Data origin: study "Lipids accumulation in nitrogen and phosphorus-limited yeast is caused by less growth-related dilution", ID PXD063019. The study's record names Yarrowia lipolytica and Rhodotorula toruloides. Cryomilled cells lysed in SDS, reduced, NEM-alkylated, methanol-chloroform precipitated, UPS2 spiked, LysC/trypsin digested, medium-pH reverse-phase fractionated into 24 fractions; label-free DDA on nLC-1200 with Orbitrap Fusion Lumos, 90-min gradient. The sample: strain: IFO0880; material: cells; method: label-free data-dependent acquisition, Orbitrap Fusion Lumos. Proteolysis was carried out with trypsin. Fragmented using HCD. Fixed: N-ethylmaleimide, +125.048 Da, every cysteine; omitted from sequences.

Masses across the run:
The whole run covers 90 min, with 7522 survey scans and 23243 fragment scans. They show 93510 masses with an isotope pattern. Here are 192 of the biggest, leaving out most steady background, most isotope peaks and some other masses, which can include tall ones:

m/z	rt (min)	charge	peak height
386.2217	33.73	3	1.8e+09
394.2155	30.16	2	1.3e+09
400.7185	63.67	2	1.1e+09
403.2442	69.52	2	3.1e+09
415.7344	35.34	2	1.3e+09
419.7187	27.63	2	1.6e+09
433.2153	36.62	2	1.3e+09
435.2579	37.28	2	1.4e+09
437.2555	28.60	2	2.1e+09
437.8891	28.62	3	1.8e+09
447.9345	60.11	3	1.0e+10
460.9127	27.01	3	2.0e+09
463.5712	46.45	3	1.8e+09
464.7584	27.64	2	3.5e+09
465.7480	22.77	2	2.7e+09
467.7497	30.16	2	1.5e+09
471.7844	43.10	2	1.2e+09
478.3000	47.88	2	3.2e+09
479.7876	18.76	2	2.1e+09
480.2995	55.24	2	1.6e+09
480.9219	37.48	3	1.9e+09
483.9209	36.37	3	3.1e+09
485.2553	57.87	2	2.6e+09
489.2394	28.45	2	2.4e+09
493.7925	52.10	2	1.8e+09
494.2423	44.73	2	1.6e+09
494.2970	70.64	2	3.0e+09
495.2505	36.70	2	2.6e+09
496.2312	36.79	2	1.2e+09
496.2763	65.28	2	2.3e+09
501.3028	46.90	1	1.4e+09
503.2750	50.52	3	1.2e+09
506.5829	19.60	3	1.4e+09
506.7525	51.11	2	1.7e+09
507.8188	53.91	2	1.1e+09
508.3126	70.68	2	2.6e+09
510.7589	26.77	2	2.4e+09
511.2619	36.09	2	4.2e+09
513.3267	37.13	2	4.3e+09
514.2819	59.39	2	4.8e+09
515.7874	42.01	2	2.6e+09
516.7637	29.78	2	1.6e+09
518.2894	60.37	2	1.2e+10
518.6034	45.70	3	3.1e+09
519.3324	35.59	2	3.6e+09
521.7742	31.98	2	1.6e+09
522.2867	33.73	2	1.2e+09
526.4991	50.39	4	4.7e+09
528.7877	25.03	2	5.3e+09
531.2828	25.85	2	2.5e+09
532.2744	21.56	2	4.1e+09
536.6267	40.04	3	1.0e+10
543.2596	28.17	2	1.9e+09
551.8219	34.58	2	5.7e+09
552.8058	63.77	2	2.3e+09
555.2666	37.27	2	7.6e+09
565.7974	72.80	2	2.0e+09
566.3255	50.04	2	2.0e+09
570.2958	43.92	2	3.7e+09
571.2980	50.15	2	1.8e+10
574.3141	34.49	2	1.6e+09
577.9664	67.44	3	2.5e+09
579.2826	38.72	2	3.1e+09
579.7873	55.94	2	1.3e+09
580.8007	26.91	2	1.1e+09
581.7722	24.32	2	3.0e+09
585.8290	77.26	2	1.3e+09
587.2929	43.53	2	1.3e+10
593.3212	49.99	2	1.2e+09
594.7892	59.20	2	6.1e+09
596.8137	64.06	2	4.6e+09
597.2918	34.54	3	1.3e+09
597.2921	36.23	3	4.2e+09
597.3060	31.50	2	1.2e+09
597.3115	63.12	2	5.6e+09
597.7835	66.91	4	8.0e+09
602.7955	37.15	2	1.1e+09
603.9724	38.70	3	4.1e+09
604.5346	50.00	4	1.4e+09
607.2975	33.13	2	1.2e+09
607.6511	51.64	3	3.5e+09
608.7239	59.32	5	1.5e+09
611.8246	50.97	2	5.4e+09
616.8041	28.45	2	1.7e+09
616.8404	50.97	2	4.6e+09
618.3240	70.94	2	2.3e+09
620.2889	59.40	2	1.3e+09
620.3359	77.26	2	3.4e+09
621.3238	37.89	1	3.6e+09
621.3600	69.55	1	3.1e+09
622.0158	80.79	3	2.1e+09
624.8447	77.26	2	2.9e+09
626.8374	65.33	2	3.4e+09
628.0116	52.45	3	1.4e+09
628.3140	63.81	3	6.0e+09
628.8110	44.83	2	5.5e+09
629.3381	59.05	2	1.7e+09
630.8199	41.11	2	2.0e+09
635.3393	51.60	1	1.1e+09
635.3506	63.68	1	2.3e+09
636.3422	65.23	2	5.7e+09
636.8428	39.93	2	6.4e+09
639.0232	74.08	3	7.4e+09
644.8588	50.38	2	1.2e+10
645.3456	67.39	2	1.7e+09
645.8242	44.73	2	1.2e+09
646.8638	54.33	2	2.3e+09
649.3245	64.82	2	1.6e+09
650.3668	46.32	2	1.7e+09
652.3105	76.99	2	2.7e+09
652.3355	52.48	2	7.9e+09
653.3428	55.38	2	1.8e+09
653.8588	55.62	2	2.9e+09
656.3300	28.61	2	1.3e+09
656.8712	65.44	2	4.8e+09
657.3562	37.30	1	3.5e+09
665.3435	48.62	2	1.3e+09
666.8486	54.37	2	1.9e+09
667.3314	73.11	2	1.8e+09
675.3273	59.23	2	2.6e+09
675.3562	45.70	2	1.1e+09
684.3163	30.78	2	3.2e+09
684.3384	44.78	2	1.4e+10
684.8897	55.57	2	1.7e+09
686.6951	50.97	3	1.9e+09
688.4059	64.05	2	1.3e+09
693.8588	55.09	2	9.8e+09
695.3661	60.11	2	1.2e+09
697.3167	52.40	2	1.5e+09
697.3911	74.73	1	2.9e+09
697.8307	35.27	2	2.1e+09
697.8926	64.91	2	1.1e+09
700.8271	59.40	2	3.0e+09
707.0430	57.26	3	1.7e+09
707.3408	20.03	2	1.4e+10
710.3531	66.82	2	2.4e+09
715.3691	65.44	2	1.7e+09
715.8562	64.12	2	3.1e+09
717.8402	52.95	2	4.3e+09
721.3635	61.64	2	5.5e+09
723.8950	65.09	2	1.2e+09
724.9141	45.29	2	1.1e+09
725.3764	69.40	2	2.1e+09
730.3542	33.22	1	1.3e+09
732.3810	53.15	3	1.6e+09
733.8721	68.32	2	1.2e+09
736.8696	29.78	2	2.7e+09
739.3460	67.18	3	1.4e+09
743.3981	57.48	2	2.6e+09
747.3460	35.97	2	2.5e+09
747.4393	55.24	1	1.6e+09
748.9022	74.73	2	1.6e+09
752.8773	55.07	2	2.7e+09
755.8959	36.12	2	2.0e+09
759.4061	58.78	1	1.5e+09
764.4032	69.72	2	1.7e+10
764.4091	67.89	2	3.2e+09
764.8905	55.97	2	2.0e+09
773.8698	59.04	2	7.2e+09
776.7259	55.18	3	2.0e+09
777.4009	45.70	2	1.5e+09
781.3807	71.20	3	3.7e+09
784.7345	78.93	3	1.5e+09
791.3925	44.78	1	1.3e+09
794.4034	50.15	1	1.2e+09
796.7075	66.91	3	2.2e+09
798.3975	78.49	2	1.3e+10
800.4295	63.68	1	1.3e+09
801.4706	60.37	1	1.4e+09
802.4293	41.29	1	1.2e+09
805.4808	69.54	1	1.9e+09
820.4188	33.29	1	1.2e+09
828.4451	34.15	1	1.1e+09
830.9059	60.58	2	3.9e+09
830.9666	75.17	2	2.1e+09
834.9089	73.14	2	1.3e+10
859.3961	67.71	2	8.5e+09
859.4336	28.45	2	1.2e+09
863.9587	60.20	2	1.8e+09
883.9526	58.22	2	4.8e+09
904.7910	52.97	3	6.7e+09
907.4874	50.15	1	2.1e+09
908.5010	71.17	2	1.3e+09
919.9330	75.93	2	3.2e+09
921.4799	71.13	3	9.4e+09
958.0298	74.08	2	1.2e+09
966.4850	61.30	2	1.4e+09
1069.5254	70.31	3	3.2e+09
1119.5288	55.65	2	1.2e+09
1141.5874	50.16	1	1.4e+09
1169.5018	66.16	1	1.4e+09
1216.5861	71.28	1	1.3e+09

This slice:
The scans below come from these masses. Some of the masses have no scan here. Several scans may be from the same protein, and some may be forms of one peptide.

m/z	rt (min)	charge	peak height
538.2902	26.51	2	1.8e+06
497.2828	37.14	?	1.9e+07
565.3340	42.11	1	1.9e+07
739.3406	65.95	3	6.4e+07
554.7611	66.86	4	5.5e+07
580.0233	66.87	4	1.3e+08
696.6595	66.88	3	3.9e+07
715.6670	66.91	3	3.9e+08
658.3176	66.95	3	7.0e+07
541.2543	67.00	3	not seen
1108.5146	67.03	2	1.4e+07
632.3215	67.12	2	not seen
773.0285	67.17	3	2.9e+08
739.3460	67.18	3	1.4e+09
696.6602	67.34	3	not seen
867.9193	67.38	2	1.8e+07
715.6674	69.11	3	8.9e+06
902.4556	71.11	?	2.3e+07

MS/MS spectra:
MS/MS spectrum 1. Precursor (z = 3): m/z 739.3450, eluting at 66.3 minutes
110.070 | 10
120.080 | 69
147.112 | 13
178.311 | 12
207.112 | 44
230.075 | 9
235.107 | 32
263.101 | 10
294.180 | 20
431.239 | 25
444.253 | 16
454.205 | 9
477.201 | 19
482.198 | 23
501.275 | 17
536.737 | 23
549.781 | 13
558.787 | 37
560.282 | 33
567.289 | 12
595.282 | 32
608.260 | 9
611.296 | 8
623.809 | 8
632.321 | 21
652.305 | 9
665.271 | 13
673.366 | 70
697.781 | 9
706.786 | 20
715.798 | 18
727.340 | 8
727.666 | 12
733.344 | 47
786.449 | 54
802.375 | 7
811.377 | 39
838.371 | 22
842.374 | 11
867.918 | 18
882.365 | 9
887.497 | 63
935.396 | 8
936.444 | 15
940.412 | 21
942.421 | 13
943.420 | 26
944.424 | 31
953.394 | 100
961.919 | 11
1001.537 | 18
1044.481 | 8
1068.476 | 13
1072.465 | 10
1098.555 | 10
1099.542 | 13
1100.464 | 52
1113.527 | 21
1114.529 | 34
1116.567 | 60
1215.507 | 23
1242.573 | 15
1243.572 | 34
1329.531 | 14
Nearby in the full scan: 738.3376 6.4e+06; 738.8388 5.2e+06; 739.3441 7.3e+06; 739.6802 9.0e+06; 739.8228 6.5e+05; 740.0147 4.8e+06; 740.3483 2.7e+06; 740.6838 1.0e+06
Assignments: 147.112 = y1, 294.180 = y2, 431.239 = y3, 560.282 = y4, 673.366 = y5, 786.449 = y6, 887.497 = y7, 444.253 = y7^2, 1001.537 = y8, 501.275 = y8^2, 1116.567 = y9, 558.787 = y9^2, 632.321 = y10^2, 811.377 = y14^2, 867.918 = y15^2, 936.444 = y16^2, 1044.481 = y18^2, 482.198 = b5, 595.282 = b6, 652.305 = b7, 838.371 = b9, 953.394 = b10, 477.201 = b10^2, 1100.464 = b11, 1329.531 = b13, 665.271 = b13^2, 715.798 = b14^2, 961.919 = b18^2, 1098.555 = y9-18, 1099.542 = y9-17, 549.781 = y9-18^2, 623.809 = y10-17^2, 802.375 = y14-18^2, 706.786 = b14-18^2, 454.205 = a5, 567.289 = a6, 1072.465 = a11, 733.344 = precursor-18^3, 230.075 = int(DN), 235.107 = int(DF-28), 263.101 = int(DF), 110.070 = immonium H, 120.080 = immonium F
Call: AGDTHLGGEDFDNTLLEHFK
ID confidence: 0.99
Lower-ranked matches: none close

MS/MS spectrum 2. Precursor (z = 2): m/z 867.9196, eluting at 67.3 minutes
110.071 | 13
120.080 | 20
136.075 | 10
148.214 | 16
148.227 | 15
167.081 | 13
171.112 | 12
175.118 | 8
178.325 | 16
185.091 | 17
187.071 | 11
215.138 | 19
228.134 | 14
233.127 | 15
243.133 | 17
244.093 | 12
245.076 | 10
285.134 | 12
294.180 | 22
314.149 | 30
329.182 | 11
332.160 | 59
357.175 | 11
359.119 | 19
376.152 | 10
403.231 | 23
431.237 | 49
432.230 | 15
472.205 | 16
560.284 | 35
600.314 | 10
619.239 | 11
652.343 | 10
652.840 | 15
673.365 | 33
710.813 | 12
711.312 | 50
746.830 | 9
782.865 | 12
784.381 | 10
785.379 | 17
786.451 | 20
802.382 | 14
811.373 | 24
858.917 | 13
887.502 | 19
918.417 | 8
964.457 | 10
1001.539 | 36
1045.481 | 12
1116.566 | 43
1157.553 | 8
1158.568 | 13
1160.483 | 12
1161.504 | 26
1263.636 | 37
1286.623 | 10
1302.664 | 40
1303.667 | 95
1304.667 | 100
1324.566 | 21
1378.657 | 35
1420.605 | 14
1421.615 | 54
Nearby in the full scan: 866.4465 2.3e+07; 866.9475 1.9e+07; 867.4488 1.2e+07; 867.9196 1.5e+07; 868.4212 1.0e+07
Relative to scan 1, this peptide measures about 481.19 Da lighter. Shared peaks include scan 1's y3, y4, y5, y6, y7, y8, y9 and y14^2. Shifted by that mass: scan 1's b7 to 171.112 (b2 here), b9 to 357.175 (b4 here), b10 to 472.205 (b5 here).
Assignments: 294.180 = y2, 431.237 = y3, 560.284 = y4, 673.365 = y5, 786.451 = y6, 887.502 = y7, 1001.539 = y8, 1116.566 = y9, 1263.636 = y10, 1378.657 = y11, 782.865 = y13^2, 811.373 = y14^2, 171.112 = b2, 228.134 = b3, 357.175 = b4, 472.205 = b5, 1157.553 = b11-18, 329.182 = a4, 858.917 = precursor-18^2, 244.093 = int(GGE), 359.119 = int(GGED), 110.071 = immonium H, 120.080 = immonium F
Call: LGGEDFDNTLLEHFK
ID confidence: 0.99
Lower-ranked matches: none close

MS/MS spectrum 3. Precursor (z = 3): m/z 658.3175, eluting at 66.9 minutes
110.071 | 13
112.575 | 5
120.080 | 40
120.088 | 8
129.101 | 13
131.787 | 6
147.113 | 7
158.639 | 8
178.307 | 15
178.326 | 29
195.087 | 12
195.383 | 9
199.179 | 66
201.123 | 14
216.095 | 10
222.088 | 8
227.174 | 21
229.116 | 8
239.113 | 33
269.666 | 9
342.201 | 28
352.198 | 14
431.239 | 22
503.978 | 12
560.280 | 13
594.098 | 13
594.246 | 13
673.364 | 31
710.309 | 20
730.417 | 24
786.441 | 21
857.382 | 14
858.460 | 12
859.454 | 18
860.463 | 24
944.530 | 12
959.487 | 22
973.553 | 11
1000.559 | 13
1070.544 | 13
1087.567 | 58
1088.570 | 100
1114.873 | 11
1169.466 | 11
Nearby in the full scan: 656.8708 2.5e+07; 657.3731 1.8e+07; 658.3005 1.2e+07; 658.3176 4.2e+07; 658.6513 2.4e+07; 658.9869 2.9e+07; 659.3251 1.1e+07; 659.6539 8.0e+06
Compared with scan 2, this peptide measures about 238.11 Da heavier. Recurring here: scan 2's y3, y4, y5 and y6. Moved by the same mass: scan 2's b5 to 710.309 (b7 here).
Assignments: 147.113 = y1, 431.239 = y3, 560.280 = y4, 673.364 = y5, 786.441 = y6, 239.113 = b2, 352.198 = b3, 710.309 = b7, 857.382 = b8, 594.246 = b11^2, 129.101 = y1-18, 1169.466 = b11-18, 110.071 = immonium H, 120.080 = immonium F
Call: THLGGEDFDNTLLEHFK
ID confidence: 0.99
Lower-ranked matches: none close

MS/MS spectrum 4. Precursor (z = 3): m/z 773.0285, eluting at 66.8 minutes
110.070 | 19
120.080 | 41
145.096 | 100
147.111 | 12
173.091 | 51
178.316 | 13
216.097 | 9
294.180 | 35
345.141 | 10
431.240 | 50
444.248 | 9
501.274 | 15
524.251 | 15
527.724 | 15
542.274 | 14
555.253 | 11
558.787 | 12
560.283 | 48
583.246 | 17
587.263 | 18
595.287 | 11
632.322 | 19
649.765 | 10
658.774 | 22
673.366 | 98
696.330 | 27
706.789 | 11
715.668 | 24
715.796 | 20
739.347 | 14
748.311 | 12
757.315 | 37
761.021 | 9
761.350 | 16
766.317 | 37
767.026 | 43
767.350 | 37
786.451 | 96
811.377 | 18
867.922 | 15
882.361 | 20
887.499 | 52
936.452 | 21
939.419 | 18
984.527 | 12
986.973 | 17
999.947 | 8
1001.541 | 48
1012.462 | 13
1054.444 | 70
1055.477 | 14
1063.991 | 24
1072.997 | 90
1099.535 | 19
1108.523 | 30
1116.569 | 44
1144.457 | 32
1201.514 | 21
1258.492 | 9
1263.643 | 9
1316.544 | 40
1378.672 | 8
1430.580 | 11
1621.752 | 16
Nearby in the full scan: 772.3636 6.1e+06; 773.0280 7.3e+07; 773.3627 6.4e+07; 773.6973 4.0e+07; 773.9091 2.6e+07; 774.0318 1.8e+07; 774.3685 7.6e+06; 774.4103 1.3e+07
Relative to scan 1, the neutral mass is about 101.05 Da heavier. Recurring here: that scan's y8, y8^2, y9, y9^2, y10^2, y14^2, y15^2 and y16^2. Moved by the same mass, divided by the ion's charge: scan 1's b5 to 583.246 (b6 here), b6 to 696.330 (b7 here), b9 to 939.419 (b10 here), b10 to 1054.444 (b11 here), b10^2 to 527.724 (b11^2 here).
Assignments: 147.111 = y1, 294.180 = y2, 431.240 = y3, 560.283 = y4, 673.366 = y5, 786.451 = y6, 887.499 = y7, 444.248 = y7^2, 1001.541 = y8, 501.274 = y8^2, 1116.569 = y9, 558.787 = y9^2, 1263.643 = y10, 632.322 = y10^2, 1378.672 = y11, 1621.752 = y14, 811.377 = y14^2, 867.922 = y15^2, 936.452 = y16^2, 986.973 = y17^2, 1072.997 = y19^2, 715.668 = y19^3, 1108.523 = y20^2, 739.347 = y20^3, 173.091 = b2, 345.141 = b4, 583.246 = b6, 696.330 = b7, 939.419 = b10, 1054.444 = b11, 527.724 = b11^2, 1201.514 = b12, 1316.544 = b13, 658.774 = b13^2, 1430.580 = b14, 715.796 = b14^2, 766.317 = b15^2, 1012.462 = b19^2, 542.274 = y4-18, 1099.535 = y9-17, 1063.991 = y19-18^2, 649.765 = b13-18^2, 706.789 = b14-18^2, 757.315 = b15-18^2, 145.096 = a2, 555.253 = a6, 767.026 = precursor-18^3, 767.350 = precursor-17^3, 216.097 = int(NT), 110.070 = immonium H, 120.080 = immonium F
Call: TAGDTHLGGEDFDNTLLEHFK
ID confidence: 0.99
Lower-ranked matches: none close

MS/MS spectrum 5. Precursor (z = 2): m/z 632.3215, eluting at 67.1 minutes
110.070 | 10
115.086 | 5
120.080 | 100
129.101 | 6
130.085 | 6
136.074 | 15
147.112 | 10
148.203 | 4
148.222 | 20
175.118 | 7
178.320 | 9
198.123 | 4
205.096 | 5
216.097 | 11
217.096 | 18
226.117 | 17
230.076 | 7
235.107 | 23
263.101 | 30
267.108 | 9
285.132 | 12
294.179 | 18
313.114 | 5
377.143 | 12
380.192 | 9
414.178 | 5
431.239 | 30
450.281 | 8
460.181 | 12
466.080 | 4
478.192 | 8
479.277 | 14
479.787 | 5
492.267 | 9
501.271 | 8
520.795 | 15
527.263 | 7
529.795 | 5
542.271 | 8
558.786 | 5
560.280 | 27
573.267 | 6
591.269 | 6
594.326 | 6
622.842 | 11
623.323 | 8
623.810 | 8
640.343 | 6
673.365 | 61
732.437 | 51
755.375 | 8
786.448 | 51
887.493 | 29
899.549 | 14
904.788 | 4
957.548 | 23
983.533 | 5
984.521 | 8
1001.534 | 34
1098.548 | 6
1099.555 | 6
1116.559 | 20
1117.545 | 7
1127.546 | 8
Compared with scan 2, this peptide measures about 471.20 Da lighter. Shared peaks include scan 2's y2, y3, y4, y5, y6, y7, y8 and y9.
Assignments: 147.112 = y1, 294.179 = y2, 431.239 = y3, 560.280 = y4, 673.365 = y5, 786.448 = y6, 887.493 = y7, 1001.534 = y8, 501.271 = y8^2, 1116.559 = y9, 558.786 = y9^2, 263.101 = b2, 377.143 = b3, 478.192 = b4, 591.269 = b5, 129.101 = y1-18, 130.085 = y1-17, 542.271 = y4-18, 983.533 = y8-18, 984.521 = y8-17, 492.267 = y8-18^2, 1098.548 = y9-18, 460.181 = b4-18, 573.267 = b5-18, 235.107 = a2, 623.323 = precursor-18^2, 623.810 = precursor-17^2, 216.097 = int(NT), 230.076 = int(DN), 267.108 = int(EH), 285.132 = int(HF), 380.192 = int(LEH), 414.178 = int(EHF), 110.070 = immonium H, 120.080 = immonium F, 1099.555 = y9-18 M+1
Call: FDNTLLEHFK
ID confidence: 0.99
Lower-ranked matches: none close

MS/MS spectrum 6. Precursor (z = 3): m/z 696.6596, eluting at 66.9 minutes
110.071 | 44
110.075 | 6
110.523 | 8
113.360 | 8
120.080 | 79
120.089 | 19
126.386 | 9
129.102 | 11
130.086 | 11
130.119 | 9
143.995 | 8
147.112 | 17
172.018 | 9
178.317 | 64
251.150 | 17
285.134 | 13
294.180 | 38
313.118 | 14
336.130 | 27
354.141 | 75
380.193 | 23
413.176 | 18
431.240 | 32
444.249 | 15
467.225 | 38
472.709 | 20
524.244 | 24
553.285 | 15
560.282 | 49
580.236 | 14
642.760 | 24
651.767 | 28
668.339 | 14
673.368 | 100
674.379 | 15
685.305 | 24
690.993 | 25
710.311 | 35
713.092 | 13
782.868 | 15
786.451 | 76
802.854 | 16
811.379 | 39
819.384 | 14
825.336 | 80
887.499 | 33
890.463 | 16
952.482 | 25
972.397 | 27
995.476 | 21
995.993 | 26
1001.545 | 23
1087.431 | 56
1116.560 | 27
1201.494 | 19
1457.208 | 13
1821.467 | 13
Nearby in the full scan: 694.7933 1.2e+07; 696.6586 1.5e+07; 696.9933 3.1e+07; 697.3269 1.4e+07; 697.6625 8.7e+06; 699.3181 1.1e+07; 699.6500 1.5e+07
Against scan 3, this peptide measures about 115.03 Da heavier. Recurring here: scan 3's y1, y3, y4, y5 and y6. Moved by the same mass, divided by the ion's charge: scan 3's b2 to 354.141 (b3 here), b3 to 467.225 (b4 here), b7 to 825.336 (b8 here), b8 to 972.397 (b9 here), b11^2 to 651.767 (b12^2 here).
Assignments: 147.112 = y1, 294.180 = y2, 431.240 = y3, 560.282 = y4, 673.368 = y5, 786.451 = y6, 887.499 = y7, 444.249 = y7^2, 1001.545 = y8, 1116.560 = y9, 782.868 = y13^2, 811.379 = y14^2, 354.141 = b3, 467.225 = b4, 524.244 = b5, 710.311 = b7, 825.336 = b8, 413.176 = b8^2, 972.397 = b9, 1087.431 = b10, 651.767 = b12^2, 129.102 = y1-18, 130.086 = y1-17, 336.130 = b3-18, 642.760 = b12-18^2, 690.993 = precursor-17^3, 251.150 = int(HL), 285.134 = int(HF), 380.193 = int(LEH), 110.071 = immonium H, 120.080 = immonium F
Call: DTHLGGEDFDNTLLEHFK
ID confidence: 0.99
Lower-ranked matches: none close

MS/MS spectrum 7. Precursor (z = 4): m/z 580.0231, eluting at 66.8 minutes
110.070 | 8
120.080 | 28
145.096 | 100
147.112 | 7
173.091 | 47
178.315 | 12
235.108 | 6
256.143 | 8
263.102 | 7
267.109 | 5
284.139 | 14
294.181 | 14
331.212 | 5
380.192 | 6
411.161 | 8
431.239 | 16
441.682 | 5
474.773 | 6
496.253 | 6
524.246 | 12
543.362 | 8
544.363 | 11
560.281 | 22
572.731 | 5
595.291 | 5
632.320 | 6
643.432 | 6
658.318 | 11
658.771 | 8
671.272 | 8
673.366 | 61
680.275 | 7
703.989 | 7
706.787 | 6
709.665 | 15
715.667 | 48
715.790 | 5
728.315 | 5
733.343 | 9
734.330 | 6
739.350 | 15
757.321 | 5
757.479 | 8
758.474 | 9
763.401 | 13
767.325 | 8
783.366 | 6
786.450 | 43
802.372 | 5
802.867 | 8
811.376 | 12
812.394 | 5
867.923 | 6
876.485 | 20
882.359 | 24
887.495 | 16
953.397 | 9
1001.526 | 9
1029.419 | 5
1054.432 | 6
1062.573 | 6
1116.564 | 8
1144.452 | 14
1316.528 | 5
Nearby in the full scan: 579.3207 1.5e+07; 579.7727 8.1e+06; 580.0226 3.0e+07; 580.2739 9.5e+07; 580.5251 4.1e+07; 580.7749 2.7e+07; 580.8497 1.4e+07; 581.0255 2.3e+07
The same neutral mass as scan 4, at another charge and at about the same time. Shared peaks include that scan's y7, y8, y9, y10^2, y14^2, y15^2, y19^3 and y20^3.
Assignments: 147.112 = y1, 294.181 = y2, 431.239 = y3, 560.281 = y4, 673.366 = y5, 786.450 = y6, 887.495 = y7, 1001.526 = y8, 1116.564 = y9, 632.320 = y10^2, 811.376 = y14^2, 867.923 = y15^2, 658.318 = y17^3, 715.667 = y19^3, 739.350 = y20^3, 173.091 = b2, 1054.432 = b11, 1316.528 = b13, 658.771 = b13^2, 715.790 = b14^2, 802.372 = y14-18^2, 802.867 = y14-17^2, 706.787 = b14-18^2, 757.321 = b15-18^2, 145.096 = a2, 235.108 = int(DF-28), 263.102 = int(DF), 267.109 = int(EH), 380.192 = int(LEH), 411.161 = int(GDTH), 110.070 = immonium H, 120.080 = immonium F
Call: TAGDTHLGGEDFDNTLLEHFK
ID confidence: 0.99
Lower-ranked matches: none close

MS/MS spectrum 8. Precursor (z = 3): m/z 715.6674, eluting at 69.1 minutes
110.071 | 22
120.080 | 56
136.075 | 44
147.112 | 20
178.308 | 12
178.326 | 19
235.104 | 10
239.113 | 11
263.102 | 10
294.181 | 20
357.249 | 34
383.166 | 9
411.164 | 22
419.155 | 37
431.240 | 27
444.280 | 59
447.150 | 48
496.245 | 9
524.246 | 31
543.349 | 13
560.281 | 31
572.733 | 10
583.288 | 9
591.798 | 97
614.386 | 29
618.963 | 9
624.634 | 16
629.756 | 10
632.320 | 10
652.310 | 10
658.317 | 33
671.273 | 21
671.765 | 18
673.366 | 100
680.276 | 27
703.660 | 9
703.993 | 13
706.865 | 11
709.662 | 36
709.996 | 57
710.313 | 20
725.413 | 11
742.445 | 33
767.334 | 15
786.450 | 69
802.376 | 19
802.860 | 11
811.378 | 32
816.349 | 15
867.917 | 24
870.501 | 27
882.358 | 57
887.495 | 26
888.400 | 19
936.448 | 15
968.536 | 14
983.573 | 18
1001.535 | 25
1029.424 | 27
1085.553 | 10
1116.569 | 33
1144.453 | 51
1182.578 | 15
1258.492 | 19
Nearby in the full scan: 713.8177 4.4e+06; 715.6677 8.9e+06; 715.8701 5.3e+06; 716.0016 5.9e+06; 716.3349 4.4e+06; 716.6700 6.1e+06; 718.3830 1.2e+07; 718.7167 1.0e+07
Against scan 6, this peptide measures about 57.02 Da heavier. Recurring here: scan 6's y3, y4, y5, y6, y7, y8, y9 and y14^2. Shifted by that mass: scan 6's b3 to 411.164 (b4 here), b4 to 524.246 (b5 here), b7 to 767.334 (b8 here), b8 to 882.358 (b9 here), b9 to 1029.424 (b10 here).
Assignments: 147.112 = y1, 294.181 = y2, 431.240 = y3, 560.281 = y4, 673.366 = y5, 786.450 = y6, 887.495 = y7, 1001.535 = y8, 1116.569 = y9, 632.320 = y10^2, 811.378 = y14^2, 867.917 = y15^2, 936.448 = y16^2, 624.634 = y16^3, 658.317 = y17^3, 411.164 = b4, 524.246 = b5, 767.334 = b8, 882.358 = b9, 1029.424 = b10, 1144.453 = b11, 572.733 = b11^2, 1258.492 = b12, 629.756 = b12^2, 680.276 = b13^2, 802.376 = y14-18^2, 802.860 = y14-17^2, 671.273 = b13-18^2, 671.765 = b13-17^2, 383.166 = a4, 709.662 = precursor-18^3, 709.996 = precursor-17^3, 239.113 = int(TH), 263.102 = int(DF), 110.071 = immonium H, 120.080 = immonium F
Call: GDTHLGGEDFDNTLLEHFK
ID confidence: 0.99
Lower-ranked matches: none close

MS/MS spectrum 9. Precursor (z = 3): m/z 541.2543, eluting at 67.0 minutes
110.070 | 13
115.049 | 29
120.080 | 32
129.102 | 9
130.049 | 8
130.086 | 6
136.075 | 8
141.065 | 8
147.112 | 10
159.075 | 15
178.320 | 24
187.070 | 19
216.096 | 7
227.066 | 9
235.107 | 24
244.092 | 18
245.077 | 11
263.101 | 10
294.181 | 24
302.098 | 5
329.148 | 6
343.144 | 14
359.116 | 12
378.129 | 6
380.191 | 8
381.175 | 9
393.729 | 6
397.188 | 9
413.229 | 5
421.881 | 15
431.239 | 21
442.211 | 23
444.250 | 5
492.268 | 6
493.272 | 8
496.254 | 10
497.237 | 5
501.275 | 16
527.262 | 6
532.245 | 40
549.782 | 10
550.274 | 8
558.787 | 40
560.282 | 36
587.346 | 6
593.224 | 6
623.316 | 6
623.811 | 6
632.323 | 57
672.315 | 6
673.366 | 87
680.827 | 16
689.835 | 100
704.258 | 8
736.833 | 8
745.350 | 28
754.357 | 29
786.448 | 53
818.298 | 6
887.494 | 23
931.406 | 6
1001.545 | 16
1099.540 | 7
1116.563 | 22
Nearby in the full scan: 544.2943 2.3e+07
Against scan 2, the neutral mass is about 113.08 Da lighter. Recurring here: that scan's y2, y3, y4, y5, y6, y7, y8 and y9. Moved by the same mass: scan 2's b3 to 115.049 (b2 here), b4 to 244.092 (b3 here), b5 to 359.116 (b4 here).
Assignments: 147.112 = y1, 294.181 = y2, 431.239 = y3, 560.282 = y4, 673.366 = y5, 786.448 = y6, 393.729 = y6^2, 887.494 = y7, 444.250 = y7^2, 1001.545 = y8, 501.275 = y8^2, 1116.563 = y9, 558.787 = y9^2, 632.323 = y10^2, 689.835 = y11^2, 754.357 = y12^2, 115.049 = b2, 244.092 = b3, 359.116 = b4, 129.102 = y1-18, 130.086 = y1-17, 413.229 = y3-18, 492.268 = y8-18^2, 1099.540 = y9-17, 549.782 = y9-18^2, 550.274 = y9-17^2, 623.316 = y10-18^2, 623.811 = y10-17^2, 680.827 = y11-18^2, 745.350 = y12-18^2, 818.298 = b8-18, 216.096 = a3, 159.075 = int(GE-28), 187.070 = int(GE), 227.066 = int(ED-18), 235.107 = int(DF-28), 245.077 = int(ED), 263.101 = int(DF), 302.098 = int(GED), 378.129 = int(DFD), 380.191 = int(LEH), 527.262 = int(LEHF), 110.070 = immonium H, 120.080 = immonium F
Call: GGEDFDNTLLEHFK
ID confidence: 0.99
Lower-ranked matches: none close

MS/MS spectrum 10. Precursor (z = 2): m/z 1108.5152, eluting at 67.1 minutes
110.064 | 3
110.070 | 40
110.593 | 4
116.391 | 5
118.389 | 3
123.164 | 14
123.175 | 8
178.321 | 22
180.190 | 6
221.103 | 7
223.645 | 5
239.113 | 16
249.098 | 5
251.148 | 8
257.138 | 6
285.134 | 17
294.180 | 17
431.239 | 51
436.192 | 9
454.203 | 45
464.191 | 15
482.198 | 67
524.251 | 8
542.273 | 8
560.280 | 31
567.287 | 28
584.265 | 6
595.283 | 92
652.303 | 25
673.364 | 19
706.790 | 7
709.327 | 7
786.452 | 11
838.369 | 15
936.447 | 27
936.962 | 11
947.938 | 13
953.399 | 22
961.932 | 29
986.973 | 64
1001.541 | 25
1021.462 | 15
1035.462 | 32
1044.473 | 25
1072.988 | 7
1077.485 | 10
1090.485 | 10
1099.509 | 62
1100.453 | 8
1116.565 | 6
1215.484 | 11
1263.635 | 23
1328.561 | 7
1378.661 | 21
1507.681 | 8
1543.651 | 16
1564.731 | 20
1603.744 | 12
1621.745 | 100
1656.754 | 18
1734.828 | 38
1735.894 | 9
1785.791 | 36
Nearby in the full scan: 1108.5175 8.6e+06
Same neutral mass as scan 1, in a different charge state. The peaks in common include that scan's y3, y4, y5, y6, y8, y9, y16^2 and y18^2.
Assignments: 294.180 = y2, 431.239 = y3, 560.280 = y4, 673.364 = y5, 786.452 = y6, 1001.541 = y8, 1116.565 = y9, 1263.635 = y10, 1378.661 = y11, 1564.731 = y13, 1621.745 = y14, 1734.828 = y15, 936.447 = y16^2, 986.973 = y17^2, 1044.473 = y18^2, 1072.988 = y19^2, 482.198 = b5, 595.283 = b6, 652.303 = b7, 709.327 = b8, 838.369 = b9, 953.399 = b10, 1100.453 = b11, 1215.484 = b12, 1543.651 = b15, 1656.754 = b16, 1785.791 = b17, 961.932 = b18^2, 1035.462 = b19^2, 542.273 = y4-18, 1603.744 = y14-18, 464.191 = b5-18, 706.790 = b14-18^2, 454.203 = a5, 567.287 = a6, 1099.509 = precursor-18^2, 221.103 = int(TH-18), 239.113 = int(TH), 251.148 = int(HL), 257.138 = int(HF-28), 285.134 = int(HF), 110.070 = immonium H
Call: AGDTHLGGEDFDNTLLEHFK
ID confidence: 0.99
Lower-ranked matches: none close

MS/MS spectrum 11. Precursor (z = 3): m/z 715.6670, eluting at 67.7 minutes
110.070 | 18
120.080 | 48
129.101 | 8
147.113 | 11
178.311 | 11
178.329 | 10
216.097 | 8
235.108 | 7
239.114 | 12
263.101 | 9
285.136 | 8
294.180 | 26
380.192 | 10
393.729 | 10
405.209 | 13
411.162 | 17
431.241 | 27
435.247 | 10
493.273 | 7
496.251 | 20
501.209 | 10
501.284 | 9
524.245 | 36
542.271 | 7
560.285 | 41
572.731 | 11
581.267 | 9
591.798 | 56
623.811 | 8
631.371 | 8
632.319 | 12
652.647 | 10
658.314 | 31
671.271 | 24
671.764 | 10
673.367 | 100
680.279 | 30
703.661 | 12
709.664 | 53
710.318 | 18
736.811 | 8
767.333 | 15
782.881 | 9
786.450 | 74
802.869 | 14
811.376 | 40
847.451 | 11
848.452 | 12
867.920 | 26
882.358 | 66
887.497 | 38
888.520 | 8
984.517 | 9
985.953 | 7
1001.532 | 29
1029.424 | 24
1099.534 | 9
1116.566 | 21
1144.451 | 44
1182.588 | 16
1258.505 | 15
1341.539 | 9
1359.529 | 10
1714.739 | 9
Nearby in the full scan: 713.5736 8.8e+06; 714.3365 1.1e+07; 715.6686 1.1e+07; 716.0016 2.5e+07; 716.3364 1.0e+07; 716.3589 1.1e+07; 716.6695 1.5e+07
The same precursor as scan 8. Recurring here: scan 8's y6, y7, y8, y9, y10^2, y14^2, y15^2 and y17^3.
Assignments: 147.113 = y1, 294.180 = y2, 431.241 = y3, 560.285 = y4, 673.367 = y5, 786.450 = y6, 393.729 = y6^2, 887.497 = y7, 1001.532 = y8, 1116.566 = y9, 632.319 = y10^2, 811.376 = y14^2, 867.920 = y15^2, 658.314 = y17^3, 411.162 = b4, 524.245 = b5, 581.267 = b6, 767.333 = b8, 882.358 = b9, 1029.424 = b10, 1144.451 = b11, 572.731 = b11^2, 1258.505 = b12, 1359.529 = b13, 680.279 = b13^2, 736.811 = b14^2, 1714.739 = b16, 129.101 = y1-18, 542.271 = y4-18, 435.247 = y7-18^2, 984.517 = y8-17, 1099.534 = y9-17, 623.811 = y10-17^2, 802.869 = y14-17^2, 1341.539 = b13-18, 671.271 = b13-18^2, 671.764 = b13-17^2, 496.251 = a5, 709.664 = precursor-18^3, 216.097 = int(NT), 235.108 = int(DF-28), 239.114 = int(TH), 263.101 = int(DF), 285.136 = int(HF), 380.192 = int(LEH), 493.273 = int(LLEH), 110.070 = immonium H, 120.080 = immonium F
Call: GDTHLGGEDFDNTLLEHFK
ID confidence: 0.99
Lower-ranked matches: none close

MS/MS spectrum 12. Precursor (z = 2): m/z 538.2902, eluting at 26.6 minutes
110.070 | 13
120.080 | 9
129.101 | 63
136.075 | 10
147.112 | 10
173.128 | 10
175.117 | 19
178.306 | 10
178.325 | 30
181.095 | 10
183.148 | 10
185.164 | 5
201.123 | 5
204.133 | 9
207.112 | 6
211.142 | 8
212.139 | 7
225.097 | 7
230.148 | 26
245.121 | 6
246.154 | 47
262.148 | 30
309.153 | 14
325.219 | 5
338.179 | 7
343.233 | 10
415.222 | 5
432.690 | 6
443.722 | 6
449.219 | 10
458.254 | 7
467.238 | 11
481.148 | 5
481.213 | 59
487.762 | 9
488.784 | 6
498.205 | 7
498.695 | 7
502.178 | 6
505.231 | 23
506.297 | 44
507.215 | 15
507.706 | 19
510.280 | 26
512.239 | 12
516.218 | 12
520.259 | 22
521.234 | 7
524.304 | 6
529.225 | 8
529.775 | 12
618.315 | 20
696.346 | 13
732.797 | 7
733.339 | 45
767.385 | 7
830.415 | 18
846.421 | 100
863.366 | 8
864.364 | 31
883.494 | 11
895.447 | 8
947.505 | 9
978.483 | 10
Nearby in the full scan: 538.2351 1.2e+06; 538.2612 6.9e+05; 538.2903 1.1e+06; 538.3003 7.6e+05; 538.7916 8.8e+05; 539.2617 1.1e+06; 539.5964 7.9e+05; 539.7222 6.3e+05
Assignments: 175.117 = y1, 246.154 = y2, 505.231 = y5, 618.315 = y6, 733.339 = y7, 846.421 = y8, 487.762 = y9^2, 230.148 = b2, 343.233 = b3, 458.254 = b4, 830.415 = b8, 212.139 = b2-18, 325.219 = b3-18, 529.775 = precursor-17^2
Call: TKLDISGDAR
ID confidence: 0.99
Lower-ranked matches: none close

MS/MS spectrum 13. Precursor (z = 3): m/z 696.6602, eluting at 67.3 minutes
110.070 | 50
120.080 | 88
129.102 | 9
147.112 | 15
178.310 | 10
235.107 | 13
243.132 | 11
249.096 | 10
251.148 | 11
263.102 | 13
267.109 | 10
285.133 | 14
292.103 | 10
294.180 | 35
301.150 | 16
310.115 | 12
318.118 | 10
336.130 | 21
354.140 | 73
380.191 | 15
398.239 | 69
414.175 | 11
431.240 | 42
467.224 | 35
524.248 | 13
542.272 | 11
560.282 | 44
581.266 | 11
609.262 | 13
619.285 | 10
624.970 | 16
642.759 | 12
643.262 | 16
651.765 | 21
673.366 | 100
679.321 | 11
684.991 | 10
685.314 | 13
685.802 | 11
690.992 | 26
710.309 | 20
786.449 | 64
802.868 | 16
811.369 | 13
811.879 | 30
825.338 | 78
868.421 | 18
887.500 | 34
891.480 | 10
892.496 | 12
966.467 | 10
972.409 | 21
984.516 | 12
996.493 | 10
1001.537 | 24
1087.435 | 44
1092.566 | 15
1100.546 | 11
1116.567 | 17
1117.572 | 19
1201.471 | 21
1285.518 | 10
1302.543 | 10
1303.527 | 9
Same precursor as scan 6 and at about the same time. The peaks in common include scan 6's y3, y4, y5, y6, y7, y8, y9 and y14^2.
Assignments: 147.112 = y1, 294.180 = y2, 431.240 = y3, 560.282 = y4, 673.366 = y5, 786.449 = y6, 887.500 = y7, 1001.537 = y8, 1116.567 = y9, 811.369 = y14^2, 354.140 = b3, 467.224 = b4, 524.248 = b5, 581.266 = b6, 710.309 = b7, 825.338 = b8, 972.409 = b9, 1087.435 = b10, 1201.471 = b11, 651.765 = b12^2, 129.102 = y1-18, 542.272 = y4-18, 984.516 = y8-17, 802.868 = y14-17^2, 336.130 = b3-18, 642.759 = b12-18^2, 690.992 = precursor-17^3, 235.107 = int(DF-28), 243.132 = int(LE), 249.096 = int(EH-18), 251.148 = int(HL), 263.102 = int(DF), 267.109 = int(EH), 285.133 = int(HF), 380.191 = int(LEH), 414.175 = int(EHF), 110.070 = immonium H, 120.080 = immonium F, 643.262 = b12-18^2 M+1, 1117.572 = y9 M+1
Call: DTHLGGEDFDNTLLEHFK
ID confidence: 0.99
Lower-ranked matches: none close

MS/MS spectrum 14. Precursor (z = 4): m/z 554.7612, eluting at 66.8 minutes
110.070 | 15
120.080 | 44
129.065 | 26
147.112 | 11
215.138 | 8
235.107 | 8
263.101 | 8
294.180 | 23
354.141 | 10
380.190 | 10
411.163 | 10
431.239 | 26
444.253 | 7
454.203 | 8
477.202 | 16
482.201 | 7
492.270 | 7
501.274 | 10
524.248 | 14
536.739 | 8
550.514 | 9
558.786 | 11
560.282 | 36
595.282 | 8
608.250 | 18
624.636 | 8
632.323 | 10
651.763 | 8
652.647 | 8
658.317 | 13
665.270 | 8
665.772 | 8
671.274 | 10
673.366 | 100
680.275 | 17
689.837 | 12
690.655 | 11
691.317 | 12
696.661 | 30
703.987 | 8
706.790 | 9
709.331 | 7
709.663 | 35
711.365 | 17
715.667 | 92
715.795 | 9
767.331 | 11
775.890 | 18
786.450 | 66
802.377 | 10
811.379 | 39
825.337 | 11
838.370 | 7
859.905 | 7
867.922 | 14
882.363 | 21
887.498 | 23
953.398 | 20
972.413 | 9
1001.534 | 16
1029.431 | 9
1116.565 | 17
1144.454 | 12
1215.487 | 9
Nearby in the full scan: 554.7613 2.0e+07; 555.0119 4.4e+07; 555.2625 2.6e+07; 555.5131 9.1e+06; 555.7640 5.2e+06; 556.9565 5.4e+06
The same neutral mass as scan 10, at another charge and at about the same time. Shared peaks include that scan's b12, y2, y3, y4, y5, y6, y8 and y9.
Assignments: 147.112 = y1, 294.180 = y2, 431.239 = y3, 560.282 = y4, 673.366 = y5, 786.450 = y6, 887.498 = y7, 444.253 = y7^2, 1001.534 = y8, 501.274 = y8^2, 1116.565 = y9, 558.786 = y9^2, 632.323 = y10^2, 689.837 = y11^2, 811.379 = y14^2, 867.922 = y15^2, 624.636 = y16^3, 658.317 = y17^3, 696.661 = y18^3, 715.667 = y19^3, 129.065 = b2, 482.201 = b5, 595.282 = b6, 709.331 = b8, 838.370 = b9, 953.398 = b10, 477.202 = b10^2, 1215.487 = b12, 608.250 = b12^2, 665.270 = b13^2, 715.795 = b14^2, 492.270 = y8-18^2, 802.377 = y14-18^2, 691.317 = b8-18, 706.790 = b14-18^2, 454.203 = a5, 215.138 = int(TL), 235.107 = int(DF-28), 263.101 = int(DF), 354.141 = int(DTH), 380.190 = int(LEH), 411.163 = int(GDTH), 110.070 = immonium H, 120.080 = immonium F, 665.772 = b13^2 M+1
Call: AGDTHLGGEDFDNTLLEHFK
ID confidence: 0.99
Lower-ranked matches: none close

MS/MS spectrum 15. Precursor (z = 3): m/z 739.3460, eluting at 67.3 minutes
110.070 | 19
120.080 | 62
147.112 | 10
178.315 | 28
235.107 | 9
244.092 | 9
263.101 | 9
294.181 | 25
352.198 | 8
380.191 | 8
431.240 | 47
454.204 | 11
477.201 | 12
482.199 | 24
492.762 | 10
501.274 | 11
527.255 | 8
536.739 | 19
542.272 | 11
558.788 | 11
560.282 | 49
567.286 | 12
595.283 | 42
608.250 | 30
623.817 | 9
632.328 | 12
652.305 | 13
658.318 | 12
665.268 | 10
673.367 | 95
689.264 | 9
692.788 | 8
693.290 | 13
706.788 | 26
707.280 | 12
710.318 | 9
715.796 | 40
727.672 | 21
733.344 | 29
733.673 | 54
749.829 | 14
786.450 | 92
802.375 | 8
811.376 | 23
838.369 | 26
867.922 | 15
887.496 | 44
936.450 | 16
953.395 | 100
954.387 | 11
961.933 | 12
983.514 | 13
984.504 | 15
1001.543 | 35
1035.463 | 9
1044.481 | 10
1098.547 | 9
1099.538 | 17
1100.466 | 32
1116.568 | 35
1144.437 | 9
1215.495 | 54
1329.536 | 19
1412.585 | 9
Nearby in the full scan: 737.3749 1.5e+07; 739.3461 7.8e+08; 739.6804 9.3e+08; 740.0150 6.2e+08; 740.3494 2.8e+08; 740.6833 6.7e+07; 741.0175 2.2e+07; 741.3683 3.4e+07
The same neutral mass as scan 10, at another charge and at about the same time. The peaks in common include that scan's y3, y4, y5, y6, y8, y9, y16^2 and y18^2.
Assignments: 147.112 = y1, 294.181 = y2, 431.240 = y3, 560.282 = y4, 673.367 = y5, 786.450 = y6, 887.496 = y7, 1001.543 = y8, 501.274 = y8^2, 1116.568 = y9, 558.788 = y9^2, 632.328 = y10^2, 811.376 = y14^2, 867.922 = y15^2, 936.450 = y16^2, 658.318 = y17^3, 1044.481 = y18^2, 244.092 = b3, 482.199 = b5, 595.283 = b6, 652.305 = b7, 838.369 = b9, 953.395 = b10, 477.201 = b10^2, 1100.466 = b11, 1215.495 = b12, 608.250 = b12^2, 1329.536 = b13, 665.268 = b13^2, 715.796 = b14^2, 961.933 = b18^2, 1035.463 = b19^2, 542.272 = y4-18, 492.762 = y8-17^2, 1099.538 = y9-17, 802.375 = y14-18^2, 706.788 = b14-18^2, 707.280 = b14-17^2, 454.204 = a5, 567.286 = a6, 733.344 = precursor-18^3, 733.673 = precursor-17^3, 235.107 = int(DF-28), 263.101 = int(DF), 352.198 = int(THL), 380.191 = int(LEH), 110.070 = immonium H, 120.080 = immonium F
Call: AGDTHLGGEDFDNTLLEHFK
ID confidence: 0.99
Lower-ranked matches: none close

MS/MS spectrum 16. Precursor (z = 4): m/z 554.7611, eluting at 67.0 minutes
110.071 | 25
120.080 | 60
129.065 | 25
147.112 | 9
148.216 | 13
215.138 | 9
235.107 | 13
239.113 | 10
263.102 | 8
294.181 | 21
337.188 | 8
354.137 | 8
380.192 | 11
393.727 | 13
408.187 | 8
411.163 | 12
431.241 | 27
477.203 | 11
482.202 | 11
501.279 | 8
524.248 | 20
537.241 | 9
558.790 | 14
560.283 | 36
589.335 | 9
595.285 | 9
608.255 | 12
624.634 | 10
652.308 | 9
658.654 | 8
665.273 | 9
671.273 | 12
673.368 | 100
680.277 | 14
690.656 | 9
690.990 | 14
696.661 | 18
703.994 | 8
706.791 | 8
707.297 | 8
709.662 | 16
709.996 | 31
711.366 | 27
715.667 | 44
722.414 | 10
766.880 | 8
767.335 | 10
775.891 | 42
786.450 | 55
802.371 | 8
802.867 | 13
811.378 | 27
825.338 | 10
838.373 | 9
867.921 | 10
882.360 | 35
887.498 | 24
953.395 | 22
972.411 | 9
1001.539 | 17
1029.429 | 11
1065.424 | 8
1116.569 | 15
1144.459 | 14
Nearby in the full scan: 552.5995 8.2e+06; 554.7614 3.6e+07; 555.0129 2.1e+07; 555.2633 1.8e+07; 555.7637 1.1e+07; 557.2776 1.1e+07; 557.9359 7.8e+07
The same precursor as scan 14 and at about the same time. The peaks in common include scan 14's y8^2, y9, y9^2, y14^2, y15^2, y16^3, y18^3 and y19^3.
Assignments: 147.112 = y1, 294.181 = y2, 431.241 = y3, 560.283 = y4, 673.368 = y5, 337.188 = y5^2, 786.450 = y6, 393.727 = y6^2, 887.498 = y7, 1001.539 = y8, 501.279 = y8^2, 1116.569 = y9, 558.790 = y9^2, 811.378 = y14^2, 867.921 = y15^2, 624.634 = y16^3, 696.661 = y18^3, 715.667 = y19^3, 129.065 = b2, 482.202 = b5, 595.285 = b6, 652.308 = b7, 838.373 = b9, 953.395 = b10, 477.203 = b10^2, 608.255 = b12^2, 665.273 = b13^2, 690.656 = b19^3, 802.371 = y14-18^2, 802.867 = y14-17^2, 706.791 = b14-18^2, 215.138 = int(TL), 235.107 = int(DF-28), 239.113 = int(TH), 263.102 = int(DF), 380.192 = int(LEH), 411.163 = int(GDTH), 110.071 = immonium H, 120.080 = immonium F, 690.990 = b19^3 M+1, 707.297 = b14-18^2 M+1
Call: AGDTHLGGEDFDNTLLEHFK
ID confidence: 0.99
Lower-ranked matches: none close

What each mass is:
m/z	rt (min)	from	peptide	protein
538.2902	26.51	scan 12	TKLDISGDAR	non-chaperonin molecular chaperone ATPase (A0A0K3CKS4)
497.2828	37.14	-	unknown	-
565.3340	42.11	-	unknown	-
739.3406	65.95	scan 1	AGDTHLGGEDFDNTLLEHFK	non-chaperonin molecular chaperone ATPase (A0A0K3CKS4)
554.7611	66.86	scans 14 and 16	AGDTHLGGEDFDNTLLEHFK	non-chaperonin molecular chaperone ATPase (A0A0K3CKS4)
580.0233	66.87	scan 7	TAGDTHLGGEDFDNTLLEHFK	non-chaperonin molecular chaperone ATPase (A0A0K3CKS4)
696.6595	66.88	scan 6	DTHLGGEDFDNTLLEHFK	non-chaperonin molecular chaperone ATPase (A0A0K3CKS4)
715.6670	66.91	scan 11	GDTHLGGEDFDNTLLEHFK	non-chaperonin molecular chaperone ATPase (A0A0K3CKS4)
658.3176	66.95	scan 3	THLGGEDFDNTLLEHFK	non-chaperonin molecular chaperone ATPase (A0A0K3CKS4)
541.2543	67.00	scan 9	GGEDFDNTLLEHFK	non-chaperonin molecular chaperone ATPase (A0A0K3CKS4)
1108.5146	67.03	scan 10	AGDTHLGGEDFDNTLLEHFK	non-chaperonin molecular chaperone ATPase (A0A0K3CKS4)
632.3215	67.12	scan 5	FDNTLLEHFK	non-chaperonin molecular chaperone ATPase (A0A0K3CKS4)
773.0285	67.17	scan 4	TAGDTHLGGEDFDNTLLEHFK	non-chaperonin molecular chaperone ATPase (A0A0K3CKS4)
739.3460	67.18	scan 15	AGDTHLGGEDFDNTLLEHFK	non-chaperonin molecular chaperone ATPase (A0A0K3CKS4)
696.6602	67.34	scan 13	DTHLGGEDFDNTLLEHFK	non-chaperonin molecular chaperone ATPase (A0A0K3CKS4)
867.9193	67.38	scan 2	LGGEDFDNTLLEHFK	non-chaperonin molecular chaperone ATPase (A0A0K3CKS4)
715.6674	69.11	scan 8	GDTHLGGEDFDNTLLEHFK	non-chaperonin molecular chaperone ATPase (A0A0K3CKS4)
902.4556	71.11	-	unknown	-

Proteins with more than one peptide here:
- Scans 1, 2, 3, 4, 5, 6, 7, 8, 9, 10, 11, 12, 13, 14, 15 and 16: 9 peptides of non-chaperonin molecular chaperone ATPase (FGENESH: predicted gene_9.267, A0A0K3CKS4). These scans cover residues 242-262 and 269-278 of its 629 residues.